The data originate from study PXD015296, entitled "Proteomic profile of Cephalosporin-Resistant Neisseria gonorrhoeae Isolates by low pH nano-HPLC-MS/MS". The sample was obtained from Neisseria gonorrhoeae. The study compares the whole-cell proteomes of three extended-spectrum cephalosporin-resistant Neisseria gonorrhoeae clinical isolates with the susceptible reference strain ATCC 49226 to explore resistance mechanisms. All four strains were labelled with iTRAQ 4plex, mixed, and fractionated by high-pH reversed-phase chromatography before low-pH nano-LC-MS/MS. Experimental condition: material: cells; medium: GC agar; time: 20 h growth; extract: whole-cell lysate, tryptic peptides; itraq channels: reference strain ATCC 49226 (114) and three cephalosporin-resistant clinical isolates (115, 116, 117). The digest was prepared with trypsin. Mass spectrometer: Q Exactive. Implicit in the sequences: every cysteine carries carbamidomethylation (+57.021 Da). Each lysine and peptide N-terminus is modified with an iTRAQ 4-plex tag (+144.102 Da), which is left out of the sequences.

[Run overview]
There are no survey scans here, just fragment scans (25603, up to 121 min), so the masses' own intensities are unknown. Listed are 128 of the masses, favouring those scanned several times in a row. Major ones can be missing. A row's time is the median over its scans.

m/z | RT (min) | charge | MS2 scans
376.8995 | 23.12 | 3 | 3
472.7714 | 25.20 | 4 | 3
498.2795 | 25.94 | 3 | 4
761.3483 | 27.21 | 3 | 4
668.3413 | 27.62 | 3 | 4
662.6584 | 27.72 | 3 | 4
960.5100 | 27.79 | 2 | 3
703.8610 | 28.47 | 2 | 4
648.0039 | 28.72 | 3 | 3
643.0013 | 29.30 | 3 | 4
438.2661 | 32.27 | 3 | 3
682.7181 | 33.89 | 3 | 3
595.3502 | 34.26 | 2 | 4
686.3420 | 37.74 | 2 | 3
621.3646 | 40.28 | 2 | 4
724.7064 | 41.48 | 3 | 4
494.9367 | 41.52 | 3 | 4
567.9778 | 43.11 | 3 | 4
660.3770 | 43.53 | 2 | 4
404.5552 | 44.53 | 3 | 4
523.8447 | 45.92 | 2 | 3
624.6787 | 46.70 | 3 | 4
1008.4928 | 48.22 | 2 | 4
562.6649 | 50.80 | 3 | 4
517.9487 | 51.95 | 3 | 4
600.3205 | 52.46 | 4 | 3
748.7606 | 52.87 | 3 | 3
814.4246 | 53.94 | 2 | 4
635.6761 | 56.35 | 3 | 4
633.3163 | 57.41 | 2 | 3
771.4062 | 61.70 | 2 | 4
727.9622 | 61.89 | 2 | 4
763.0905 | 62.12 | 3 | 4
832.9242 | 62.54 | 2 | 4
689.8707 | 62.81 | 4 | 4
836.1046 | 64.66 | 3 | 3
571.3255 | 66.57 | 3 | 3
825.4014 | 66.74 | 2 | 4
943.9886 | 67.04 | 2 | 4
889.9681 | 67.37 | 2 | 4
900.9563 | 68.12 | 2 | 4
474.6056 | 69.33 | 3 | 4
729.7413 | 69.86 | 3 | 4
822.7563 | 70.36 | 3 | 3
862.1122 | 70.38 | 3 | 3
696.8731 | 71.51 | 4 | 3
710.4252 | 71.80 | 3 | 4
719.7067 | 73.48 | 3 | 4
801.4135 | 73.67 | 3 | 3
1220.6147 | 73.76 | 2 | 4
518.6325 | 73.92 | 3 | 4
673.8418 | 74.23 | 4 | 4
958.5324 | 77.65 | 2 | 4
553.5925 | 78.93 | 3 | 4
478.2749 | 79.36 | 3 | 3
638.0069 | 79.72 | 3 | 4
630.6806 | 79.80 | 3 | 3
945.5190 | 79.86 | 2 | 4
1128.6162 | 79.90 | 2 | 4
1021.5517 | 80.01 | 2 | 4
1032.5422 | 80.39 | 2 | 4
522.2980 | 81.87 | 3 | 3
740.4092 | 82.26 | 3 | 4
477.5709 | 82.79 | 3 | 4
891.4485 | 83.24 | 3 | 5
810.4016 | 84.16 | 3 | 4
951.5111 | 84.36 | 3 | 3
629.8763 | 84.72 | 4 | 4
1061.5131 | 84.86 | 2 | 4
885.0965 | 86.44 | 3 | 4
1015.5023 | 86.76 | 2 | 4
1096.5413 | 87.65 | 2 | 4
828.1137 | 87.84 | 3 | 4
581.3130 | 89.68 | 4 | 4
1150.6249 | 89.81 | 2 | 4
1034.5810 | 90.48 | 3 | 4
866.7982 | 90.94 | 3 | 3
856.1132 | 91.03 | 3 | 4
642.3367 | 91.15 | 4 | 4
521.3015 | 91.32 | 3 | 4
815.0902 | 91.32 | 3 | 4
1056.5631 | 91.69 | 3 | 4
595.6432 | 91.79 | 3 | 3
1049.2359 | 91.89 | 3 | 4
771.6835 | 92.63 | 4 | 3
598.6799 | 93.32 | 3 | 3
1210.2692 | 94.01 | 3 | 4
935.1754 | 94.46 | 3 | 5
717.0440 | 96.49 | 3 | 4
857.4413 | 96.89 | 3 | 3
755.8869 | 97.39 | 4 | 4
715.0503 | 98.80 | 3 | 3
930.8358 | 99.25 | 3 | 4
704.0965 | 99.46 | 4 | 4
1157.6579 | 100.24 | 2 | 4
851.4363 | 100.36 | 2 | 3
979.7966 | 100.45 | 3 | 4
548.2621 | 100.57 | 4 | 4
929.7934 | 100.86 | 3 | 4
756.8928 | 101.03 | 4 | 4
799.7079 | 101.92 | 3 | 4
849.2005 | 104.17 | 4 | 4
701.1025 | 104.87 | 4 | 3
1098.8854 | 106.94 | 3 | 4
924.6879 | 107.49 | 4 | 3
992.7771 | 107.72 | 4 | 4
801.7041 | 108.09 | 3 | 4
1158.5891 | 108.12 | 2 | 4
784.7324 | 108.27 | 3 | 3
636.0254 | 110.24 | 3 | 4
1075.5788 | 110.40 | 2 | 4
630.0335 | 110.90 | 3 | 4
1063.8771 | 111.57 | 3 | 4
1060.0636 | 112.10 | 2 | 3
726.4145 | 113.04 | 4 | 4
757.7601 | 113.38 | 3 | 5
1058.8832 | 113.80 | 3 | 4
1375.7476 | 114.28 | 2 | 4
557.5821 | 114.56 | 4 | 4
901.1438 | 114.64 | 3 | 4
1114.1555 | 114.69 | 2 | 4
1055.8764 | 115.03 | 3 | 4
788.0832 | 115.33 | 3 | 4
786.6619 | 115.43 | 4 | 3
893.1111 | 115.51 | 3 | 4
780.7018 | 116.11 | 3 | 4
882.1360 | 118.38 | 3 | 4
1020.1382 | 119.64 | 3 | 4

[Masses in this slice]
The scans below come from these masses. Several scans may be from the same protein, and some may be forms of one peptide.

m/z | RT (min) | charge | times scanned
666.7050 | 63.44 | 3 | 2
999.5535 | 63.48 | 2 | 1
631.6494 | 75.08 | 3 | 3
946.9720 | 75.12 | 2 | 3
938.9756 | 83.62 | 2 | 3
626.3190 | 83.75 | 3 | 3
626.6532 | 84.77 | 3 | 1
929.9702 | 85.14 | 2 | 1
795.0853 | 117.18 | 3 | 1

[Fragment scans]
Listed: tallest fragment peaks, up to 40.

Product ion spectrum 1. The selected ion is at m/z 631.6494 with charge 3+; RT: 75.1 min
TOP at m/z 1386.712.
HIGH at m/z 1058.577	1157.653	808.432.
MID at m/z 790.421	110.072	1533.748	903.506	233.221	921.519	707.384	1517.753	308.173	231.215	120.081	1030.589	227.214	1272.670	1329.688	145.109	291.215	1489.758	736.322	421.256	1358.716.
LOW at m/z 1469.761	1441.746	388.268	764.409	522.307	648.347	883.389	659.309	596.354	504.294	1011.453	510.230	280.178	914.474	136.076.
Fragment ions: 110.072 -> imm H, 136.076 -> imm Y, 145.109 -> cleaved tag, 280.178 -> a1, 308.173 -> b1, 421.256 -> b2, 504.294 -> b3-H2O, 522.307 -> b3, 707.384 -> b5, 790.421 -> b6-H2O, 808.432 -> b6, 903.506 -> b7-H2O, 921.519 -> b7, 1058.577 -> b8, 1157.653 -> b9, 1272.670 -> b10, 1329.688 -> b11, 1358.716 -> a12, 1386.712 -> b12, 1489.758 -> a13, 1517.753 -> b13
Putative IDs:
* YITGQTLHVN(deam)GGMLM(ox)P (prob. 0.70)
* YITGQTLHVN(deam)GGM(ox)LMP (prob. 0.25)
Source protein: 3-oxoacyl-[acyl-carrier-protein] reductase (fabG, A0A4T9VSS8)

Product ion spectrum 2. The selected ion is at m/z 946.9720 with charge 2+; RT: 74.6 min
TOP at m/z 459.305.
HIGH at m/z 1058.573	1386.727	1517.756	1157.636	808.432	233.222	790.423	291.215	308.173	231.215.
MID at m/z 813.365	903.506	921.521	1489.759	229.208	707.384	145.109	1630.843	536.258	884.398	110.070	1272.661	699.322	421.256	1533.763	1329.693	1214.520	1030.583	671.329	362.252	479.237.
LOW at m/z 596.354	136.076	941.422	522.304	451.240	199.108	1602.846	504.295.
Fragment ions: 110.070 -> imm H, 136.076 -> imm Y, 145.109 -> cleaved tag, 199.108 -> y2-CH4SO, 308.173 -> b1, 421.256 -> b2, 504.295 -> b3-H2O, 522.304 -> b3, 707.384 -> b5, 790.423 -> b6-H2O, 808.432 -> b6, 903.506 -> b7-H2O, 921.521 -> b7, 1030.583 -> a8, 1058.573 -> b8, 1157.636 -> b9, 1272.661 -> b10, 1329.693 -> b11, 1489.759 -> a13, 1517.756 -> b13, 1602.846 -> a14, 1630.843 -> b14
Putative IDs:
* YITGQTLHVN(deam)GGMLM(ox)P (prob. 0.98)
Source protein: 3-oxoacyl-[acyl-carrier-protein] reductase (fabG, A0A4T9VSS8)

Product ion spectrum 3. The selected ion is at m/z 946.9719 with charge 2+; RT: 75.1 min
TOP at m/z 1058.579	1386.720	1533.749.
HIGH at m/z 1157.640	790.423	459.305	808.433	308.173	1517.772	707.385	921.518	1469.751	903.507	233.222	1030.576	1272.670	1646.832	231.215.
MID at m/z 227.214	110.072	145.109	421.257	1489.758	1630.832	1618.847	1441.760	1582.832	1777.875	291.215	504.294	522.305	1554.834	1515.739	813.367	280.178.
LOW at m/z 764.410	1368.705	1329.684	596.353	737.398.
The same precursor as scan 2. A modification may sit on another residue here, which would move the fragments between the two sites. Shared peaks include that scan's b3, b5, b6, b7, b8, b9, b10 and b11.
Fragment ions: 110.072 -> imm H, 145.109 -> cleaved tag, 280.178 -> a1, 308.173 -> b1, 421.257 -> b2, 504.294 -> b3-H2O, 522.305 -> b3, 707.385 -> b5, 790.423 -> b6-H2O, 808.433 -> b6, 903.507 -> b7-H2O, 921.518 -> b7, 1030.576 -> a8, 1058.579 -> b8, 1157.640 -> b9, 1272.670 -> b10, 1329.684 -> b11, 1368.705 -> b12-H2O, 1386.720 -> b12, 1469.751 -> b13-CH4SO, 1515.739 -> b13-H2O, 1533.749 -> b13, 1582.832 -> b14-CH4SO, 1618.847 -> a14, 1646.832 -> b14, 1777.875 -> b15
Putative IDs:
* YITGQTLHVN(deam)GGM(ox)LMP (prob. 0.70)
* YITGQTLHVN(deam)GGMLM(ox)P (prob. 0.25)
Source protein: 3-oxoacyl-[acyl-carrier-protein] reductase (fabG, A0A4T9VSS8)

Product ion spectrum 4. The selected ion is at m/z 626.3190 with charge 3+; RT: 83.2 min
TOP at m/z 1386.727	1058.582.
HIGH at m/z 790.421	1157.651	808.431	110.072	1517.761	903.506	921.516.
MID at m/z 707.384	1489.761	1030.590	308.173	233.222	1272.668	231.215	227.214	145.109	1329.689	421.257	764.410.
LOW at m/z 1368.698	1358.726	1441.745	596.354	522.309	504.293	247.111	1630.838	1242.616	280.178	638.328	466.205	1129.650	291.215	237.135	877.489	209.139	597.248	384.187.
Relative to scan 2, this peptide measures about 15.99 Da lighter. Shared peaks include scan 2's b6, b7, b8, b9, b10, b11, b13 and b14.
Fragment ions: 110.072 -> imm H, 145.109 -> cleaved tag, 209.139 -> internal-HV-CO, 237.135 -> internal-HV, 247.111 -> y2, 280.178 -> a1, 308.173 -> b1, 421.257 -> b2, 504.293 -> b3-H2O, 522.309 -> b3, 707.384 -> b5, 790.421 -> b6-H2O, 808.431 -> b6, 903.506 -> b7-H2O, 921.516 -> b7, 1058.582 -> b8, 1129.650 -> a9, 1157.651 -> b9, 1272.668 -> b10, 1329.689 -> b11, 1358.726 -> a12, 1368.698 -> b12-H2O, 1386.727 -> b12, 1489.761 -> a13, 1517.761 -> b13, 1630.838 -> b14
Putative IDs:
* YITGQTLHVN(deam)GGMLMP (prob. 0.98)
Source protein: 3-oxoacyl-[acyl-carrier-protein] reductase (fabG, A0A4T9VSS8)

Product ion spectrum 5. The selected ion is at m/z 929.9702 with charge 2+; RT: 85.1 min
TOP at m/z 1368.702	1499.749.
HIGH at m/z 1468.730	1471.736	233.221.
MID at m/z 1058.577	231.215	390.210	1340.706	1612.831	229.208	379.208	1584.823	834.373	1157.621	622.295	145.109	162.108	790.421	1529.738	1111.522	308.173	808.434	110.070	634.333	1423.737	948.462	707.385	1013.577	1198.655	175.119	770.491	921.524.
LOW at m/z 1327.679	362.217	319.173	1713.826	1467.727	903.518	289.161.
Against scan 4, this peptide measures about 18.01 Da lighter. The peaks in common include scan 4's b1, b5, b6, b7 and b8. Shifted by that mass: scan 4's b12 to 1368.702, b13 to 1499.749, b14 to 1612.831.
Fragment ions: 110.070 -> imm H, 145.109 -> cleaved tag, 308.173 -> b1, 707.385 -> b5, 790.421 -> b6-H2O, 808.434 -> b6, 921.524 -> b7, 1058.577 -> b8, 1340.706 -> a12, 1368.702 -> b12, 1499.749 -> b13, 1612.831 -> b14
Putative IDs:
* YITGQTLHVN(-nh3)GGMLMP (prob. 0.70)
Source protein: 3-oxoacyl-[acyl-carrier-protein] reductase (fabG, A0A4T9VSS8), if the peptide is right

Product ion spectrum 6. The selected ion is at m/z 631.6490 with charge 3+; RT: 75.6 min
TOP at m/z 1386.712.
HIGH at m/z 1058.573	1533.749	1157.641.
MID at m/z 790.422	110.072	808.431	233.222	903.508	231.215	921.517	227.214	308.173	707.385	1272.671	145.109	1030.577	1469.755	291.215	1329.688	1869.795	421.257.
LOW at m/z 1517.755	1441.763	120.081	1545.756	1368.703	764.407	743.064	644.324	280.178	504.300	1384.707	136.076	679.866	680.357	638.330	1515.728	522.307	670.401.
The same neutral mass as scan 2, at another charge. Shared peaks include scan 2's b5, b6, b7, b8, b9, b10, b11 and b13.
Fragment ions: 110.072 -> imm H, 136.076 -> imm Y, 145.109 -> cleaved tag, 280.178 -> a1, 308.173 -> b1, 421.257 -> b2, 522.307 -> b3, 707.385 -> b5, 790.422 -> b6-H2O, 808.431 -> b6, 903.508 -> b7-H2O, 921.517 -> b7, 1030.577 -> a8, 1058.573 -> b8, 1157.641 -> b9, 1272.671 -> b10, 1329.688 -> b11, 1368.703 -> b12-H2O, 1386.712 -> b12, 1517.755 -> b13
Putative IDs:
* YITGQTLHVN(deam)GGMLM(ox)P (prob. 0.80)
* YITGQTLHVN(deam)GGM(ox)LMP (prob. 0.20)
Source protein: 3-oxoacyl-[acyl-carrier-protein] reductase (fabG, A0A4T9VSS8)

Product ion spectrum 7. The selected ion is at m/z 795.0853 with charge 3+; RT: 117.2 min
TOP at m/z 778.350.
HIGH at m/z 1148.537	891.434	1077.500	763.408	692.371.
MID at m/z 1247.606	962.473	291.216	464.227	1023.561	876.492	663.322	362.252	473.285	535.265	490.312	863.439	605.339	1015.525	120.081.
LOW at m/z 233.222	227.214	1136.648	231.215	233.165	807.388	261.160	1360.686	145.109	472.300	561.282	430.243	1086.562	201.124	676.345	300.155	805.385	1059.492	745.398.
Fragment ions: 120.081 -> imm F, 145.109 -> cleaved tag, 233.165 -> internal-LF-CO, 261.160 -> internal-LF, 291.216 -> y1, 300.155 -> internal-DIA, 362.252 -> y2, 464.227 -> b3, 472.300 -> y3-H2O, 473.285 -> y3-NH3, 490.312 -> y3, 535.265 -> b4, 605.339 -> y4, 663.322 -> b5, 692.371 -> y5, 745.398 -> y6-H2O, 763.408 -> y6, 778.350 -> b6, 863.439 -> a7, 876.492 -> y7, 891.434 -> b7, 962.473 -> b8, 1023.561 -> y8, 1059.492 -> b9-H2O, 1077.500 -> b9, 1136.648 -> y9, 1148.537 -> b10, 1247.606 -> b11, 1360.686 -> b12
Putative IDs:
* FGDAQDIADAVLFLASDQAK (prob. 0.99)
Source protein: 3-oxoacyl-[acyl-carrier-protein] reductase (fabG, A0A4T9VSS8)

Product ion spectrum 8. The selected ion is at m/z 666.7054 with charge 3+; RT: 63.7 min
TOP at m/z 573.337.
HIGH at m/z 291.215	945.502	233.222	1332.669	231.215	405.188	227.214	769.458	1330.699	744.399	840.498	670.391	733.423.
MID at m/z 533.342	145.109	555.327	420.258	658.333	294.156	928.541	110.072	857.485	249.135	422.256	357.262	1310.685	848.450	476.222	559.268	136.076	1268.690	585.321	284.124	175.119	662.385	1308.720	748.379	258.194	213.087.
Fragment ions: 145.109 -> cleaved tag, 213.087 -> internal-PD, 258.194 -> b1, 284.124 -> internal-PDA, 291.215 -> y1, 357.262 -> b2, 420.258 -> y2, 533.342 -> y3, 555.327 -> b4-H2O, 573.337 -> b4, 662.385 -> y4, 670.391 -> b5, 733.423 -> y5, 769.458 -> b6, 840.498 -> b7, 848.450 -> y6, 945.502 -> y7
Putative IDs:
* LVSEPVAVNPDAELEK (prob. 0.99)
Source protein: Histidinol-phosphatase (ESCNG_50038, A0AB74ERH5)

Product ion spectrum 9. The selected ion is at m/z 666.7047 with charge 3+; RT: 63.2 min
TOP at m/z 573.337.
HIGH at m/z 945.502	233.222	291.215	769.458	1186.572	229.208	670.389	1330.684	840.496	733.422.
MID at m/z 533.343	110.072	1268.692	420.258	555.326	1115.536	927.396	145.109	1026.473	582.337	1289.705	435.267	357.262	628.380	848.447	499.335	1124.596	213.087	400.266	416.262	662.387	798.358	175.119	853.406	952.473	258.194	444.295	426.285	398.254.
Same precursor as scan 8. Recurring here: that scan's b7, y1, y2, y3, y4, y5, y6 and y7.
Fragment ions: 145.109 -> cleaved tag, 213.087 -> internal-PD, 258.194 -> b1, 291.215 -> y1, 357.262 -> b2, 420.258 -> y2, 426.285 -> b3-H2O, 444.295 -> b3, 533.343 -> y3, 555.326 -> b4-H2O, 573.337 -> b4, 662.387 -> y4, 670.389 -> b5, 733.422 -> y5, 769.458 -> b6, 840.496 -> b7, 848.447 -> y6, 945.502 -> y7
Putative IDs:
* LVSEPVAVNPDAELEK (prob. 0.99)
Source protein: Histidinol-phosphatase (ESCNG_50038, A0AB74ERH5)

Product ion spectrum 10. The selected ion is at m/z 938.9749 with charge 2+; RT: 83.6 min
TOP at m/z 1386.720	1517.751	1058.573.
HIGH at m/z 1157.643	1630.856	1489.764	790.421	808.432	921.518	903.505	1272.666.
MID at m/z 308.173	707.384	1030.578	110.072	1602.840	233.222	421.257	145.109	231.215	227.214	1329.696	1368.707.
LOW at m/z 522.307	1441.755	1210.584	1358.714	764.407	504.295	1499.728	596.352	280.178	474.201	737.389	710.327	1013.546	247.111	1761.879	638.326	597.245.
The same neutral mass as scan 4, at another charge and at about the same time. Recurring here: that scan's b7, b8, b9, b10, b11, b12, b13 and y2.
Fragment ions: 110.072 -> imm H, 145.109 -> cleaved tag, 247.111 -> y2, 280.178 -> a1, 308.173 -> b1, 421.257 -> b2, 504.295 -> b3-H2O, 522.307 -> b3, 707.384 -> b5, 790.421 -> b6-H2O, 808.432 -> b6, 903.505 -> b7-H2O, 921.518 -> b7, 1030.578 -> a8, 1058.573 -> b8, 1157.643 -> b9, 1272.666 -> b10, 1329.696 -> b11, 1358.714 -> a12, 1368.707 -> b12-H2O, 1386.720 -> b12, 1489.764 -> a13, 1517.751 -> b13, 1761.879 -> b15
Putative IDs:
* YITGQTLHVN(deam)GGMLMP (prob. 0.99)
Source protein: 3-oxoacyl-[acyl-carrier-protein] reductase (fabG, A0A4T9VSS8)

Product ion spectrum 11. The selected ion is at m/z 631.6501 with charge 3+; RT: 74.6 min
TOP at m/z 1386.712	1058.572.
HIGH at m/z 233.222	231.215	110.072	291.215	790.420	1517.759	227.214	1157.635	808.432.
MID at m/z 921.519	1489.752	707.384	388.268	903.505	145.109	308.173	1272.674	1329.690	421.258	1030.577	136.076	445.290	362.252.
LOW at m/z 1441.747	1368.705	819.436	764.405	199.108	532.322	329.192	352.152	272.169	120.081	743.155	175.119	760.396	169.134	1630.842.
The same neutral mass as scan 2, in a different charge state and at about the same time. The peaks in common include scan 2's b6, b7, b8, b9, b10, b11, b13 and b14.
Fragment ions: 110.072 -> imm H, 136.076 -> imm Y, 145.109 -> cleaved tag, 199.108 -> y2-CH4SO, 308.173 -> b1, 421.258 -> b2, 707.384 -> b5, 790.420 -> b6-H2O, 808.432 -> b6, 903.505 -> b7-H2O, 921.519 -> b7, 1030.577 -> a8, 1058.572 -> b8, 1157.635 -> b9, 1272.674 -> b10, 1329.690 -> b11, 1368.705 -> b12-H2O, 1386.712 -> b12, 1489.752 -> a13, 1517.759 -> b13, 1630.842 -> b14
Putative IDs:
* YITGQTLHVN(deam)GGMLM(ox)P (prob. 0.85)
* YITGQTLHVN(deam)GGM(ox)LMP (prob. 0.10)
Source protein: 3-oxoacyl-[acyl-carrier-protein] reductase (fabG, A0A4T9VSS8)

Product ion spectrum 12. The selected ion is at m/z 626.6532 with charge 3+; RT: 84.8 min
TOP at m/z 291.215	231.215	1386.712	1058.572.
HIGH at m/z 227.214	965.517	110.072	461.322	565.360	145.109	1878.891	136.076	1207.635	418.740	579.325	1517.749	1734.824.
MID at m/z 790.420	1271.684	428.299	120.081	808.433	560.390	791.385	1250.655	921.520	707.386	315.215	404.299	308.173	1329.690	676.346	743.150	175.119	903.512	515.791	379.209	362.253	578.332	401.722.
Fragment ions: 110.072 -> imm H, 136.076 -> imm Y, 145.109 -> cleaved tag, 308.173 -> b1, 579.325 -> b4, 707.386 -> b5, 790.420 -> b6-H2O, 808.433 -> b6, 903.512 -> b7-H2O, 921.520 -> b7, 1058.572 -> b8, 1329.690 -> b11, 1386.712 -> b12, 1517.749 -> b13
Putative IDs:
* YITGQTLHVN(deam)GGMLMP with an M+1 precursor (prob. 0.70)
Source protein: 3-oxoacyl-[acyl-carrier-protein] reductase (fabG, A0A4T9VSS8), if the peptide is right

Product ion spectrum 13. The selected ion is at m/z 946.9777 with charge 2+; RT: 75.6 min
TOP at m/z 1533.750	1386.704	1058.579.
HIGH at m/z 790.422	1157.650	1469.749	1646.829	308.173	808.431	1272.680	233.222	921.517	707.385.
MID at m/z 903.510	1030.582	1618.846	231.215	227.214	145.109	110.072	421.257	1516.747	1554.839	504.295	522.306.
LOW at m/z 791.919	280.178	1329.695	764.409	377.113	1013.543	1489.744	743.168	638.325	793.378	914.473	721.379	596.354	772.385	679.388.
The same precursor as scan 2. A modification may sit on another residue here, which would move the fragments between the two sites. The peaks in common include that scan's b3, b5, b6, b7, b8, b9, b10 and b11.
Fragment ions: 110.072 -> imm H, 145.109 -> cleaved tag, 280.178 -> a1, 308.173 -> b1, 377.113 -> internal-N(deam)GGM(ox), 421.257 -> b2, 504.295 -> b3-H2O, 522.306 -> b3, 679.388 -> a5, 707.385 -> b5, 790.422 -> b6-H2O, 808.431 -> b6, 903.510 -> b7-H2O, 921.517 -> b7, 1030.582 -> a8, 1058.579 -> b8, 1157.650 -> b9, 1272.680 -> b10, 1329.695 -> b11, 1386.704 -> b12, 1469.749 -> b13-CH4SO, 1533.750 -> b13, 1618.846 -> a14, 1646.829 -> b14
Putative IDs:
* YITGQTLHVN(deam)GGM(ox)LMP (prob. 0.85)
Source protein: 3-oxoacyl-[acyl-carrier-protein] reductase (fabG, A0A4T9VSS8)

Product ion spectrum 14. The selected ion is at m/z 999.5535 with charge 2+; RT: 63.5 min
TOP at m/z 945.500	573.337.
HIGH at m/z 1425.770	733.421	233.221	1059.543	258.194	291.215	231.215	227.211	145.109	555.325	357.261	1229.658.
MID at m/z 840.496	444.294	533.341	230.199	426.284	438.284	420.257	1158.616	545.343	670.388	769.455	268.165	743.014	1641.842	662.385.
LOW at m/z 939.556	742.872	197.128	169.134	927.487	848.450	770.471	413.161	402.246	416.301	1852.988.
The same neutral mass as scan 9, at another charge and at about the same time. Shared peaks include that scan's b7, y1, y2, y3, y4, y5, y6 and y7.
Fragment ions: 145.109 -> cleaved tag, 169.134 -> internal-PV-CO, 197.128 -> internal-PV, 230.199 -> a1, 258.194 -> b1, 268.165 -> internal-PVA, 291.215 -> y1, 357.261 -> b2, 402.246 -> y2-H2O, 416.301 -> a3, 420.257 -> y2, 426.284 -> b3-H2O, 444.294 -> b3, 533.341 -> y3, 545.343 -> a4, 555.325 -> b4-H2O, 573.337 -> b4, 662.385 -> y4, 670.388 -> b5, 733.421 -> y5, 769.455 -> b6, 840.496 -> b7, 848.450 -> y6, 927.487 -> y7-H2O, 939.556 -> b8, 945.500 -> y7, 1059.543 -> y8, 1158.616 -> y9, 1229.658 -> y10, 1425.770 -> y12, 1641.842 -> y14
Putative IDs:
* LVSEPVAVNPDAELEK (prob. 0.99)
Source protein: Histidinol-phosphatase (ESCNG_50038, A0AB74ERH5)

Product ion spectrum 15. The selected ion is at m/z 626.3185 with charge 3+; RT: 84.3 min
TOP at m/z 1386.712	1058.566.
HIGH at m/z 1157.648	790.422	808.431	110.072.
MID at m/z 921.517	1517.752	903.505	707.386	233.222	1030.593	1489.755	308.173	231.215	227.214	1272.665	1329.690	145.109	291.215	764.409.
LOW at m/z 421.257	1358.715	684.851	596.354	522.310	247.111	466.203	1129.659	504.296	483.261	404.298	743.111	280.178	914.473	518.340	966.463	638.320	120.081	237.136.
Same precursor as scan 4. Recurring here: that scan's b7, b8, b9, b10, b11, b12, b13 and y2.
Fragment ions: 110.072 -> imm H, 145.109 -> cleaved tag, 237.136 -> internal-HV, 247.111 -> y2, 280.178 -> a1, 308.173 -> b1, 421.257 -> b2, 504.296 -> b3-H2O, 522.310 -> b3, 684.851 -> b12-H2O^2, 707.386 -> b5, 790.422 -> b6-H2O, 808.431 -> b6, 903.505 -> b7-H2O, 921.517 -> b7, 1058.566 -> b8, 1157.648 -> b9, 1272.665 -> b10, 1329.690 -> b11, 1358.715 -> a12, 1386.712 -> b12, 1489.755 -> a13, 1517.752 -> b13
Putative IDs:
* YITGQTLHVN(deam)GGMLMP (prob. 0.95)
Source protein: 3-oxoacyl-[acyl-carrier-protein] reductase (fabG, A0A4T9VSS8)

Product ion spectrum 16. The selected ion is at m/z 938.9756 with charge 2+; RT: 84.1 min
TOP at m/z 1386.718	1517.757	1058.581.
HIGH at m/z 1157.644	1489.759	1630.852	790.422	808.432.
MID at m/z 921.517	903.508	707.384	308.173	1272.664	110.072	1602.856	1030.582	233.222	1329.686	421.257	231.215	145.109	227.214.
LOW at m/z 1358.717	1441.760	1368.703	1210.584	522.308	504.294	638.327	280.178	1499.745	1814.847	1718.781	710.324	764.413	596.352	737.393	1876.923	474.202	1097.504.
The same precursor as scan 10. Recurring here: that scan's b6, b7, b8, b9, b10, b11, b12 and b13.
Fragment ions: 110.072 -> imm H, 145.109 -> cleaved tag, 280.178 -> a1, 308.173 -> b1, 421.257 -> b2, 504.294 -> b3-H2O, 522.308 -> b3, 707.384 -> b5, 790.422 -> b6-H2O, 808.432 -> b6, 903.508 -> b7-H2O, 921.517 -> b7, 1030.582 -> a8, 1058.581 -> b8, 1157.644 -> b9, 1272.664 -> b10, 1329.686 -> b11, 1358.717 -> a12, 1368.703 -> b12-H2O, 1386.718 -> b12, 1489.759 -> a13, 1499.745 -> b13-H2O, 1517.757 -> b13, 1630.852 -> b14
Putative IDs:
* YITGQTLHVN(deam)GGMLMP (prob. 0.99)
Source protein: 3-oxoacyl-[acyl-carrier-protein] reductase (fabG, A0A4T9VSS8)

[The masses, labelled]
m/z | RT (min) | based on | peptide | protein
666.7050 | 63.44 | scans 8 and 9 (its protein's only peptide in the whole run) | LVSEPVAVNPDAELEK | Histidinol-phosphatase (A0AB74ERH5) (rests on one peptide)
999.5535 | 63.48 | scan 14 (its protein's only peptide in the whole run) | LVSEPVAVNPDAELEK | Histidinol-phosphatase (A0AB74ERH5) (rests on one peptide)
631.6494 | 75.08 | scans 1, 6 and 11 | YITGQTLHVN(deam)GGMLM(ox)P (site uncertain) | fabG
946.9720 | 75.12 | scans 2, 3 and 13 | YITGQTLHVN(deam)GGMLM(ox)P | fabG
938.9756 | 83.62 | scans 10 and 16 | YITGQTLHVN(deam)GGMLMP | fabG
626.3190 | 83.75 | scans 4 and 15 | YITGQTLHVN(deam)GGMLMP | fabG
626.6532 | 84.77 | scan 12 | YITGQTLHVN(deam)GGMLMP with an M+1 precursor (uncertain) | fabG, if the peptide is right
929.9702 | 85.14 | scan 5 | YITGQTLHVN(-nh3)GGMLMP (uncertain) | fabG, if the peptide is right
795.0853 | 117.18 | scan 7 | FGDAQDIADAVLFLASDQAK | fabG

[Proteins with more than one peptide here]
- Scans 1, 2, 3, 4, 6, 7, 10, 11, 13, 15 and 16: 2 peptides of 3-oxoacyl-[acyl-carrier-protein] reductase (fabG, A0A4T9VSS8). These scans cover residues 213-248 of its 248 residues. Scans 5 and 12 may belong here too.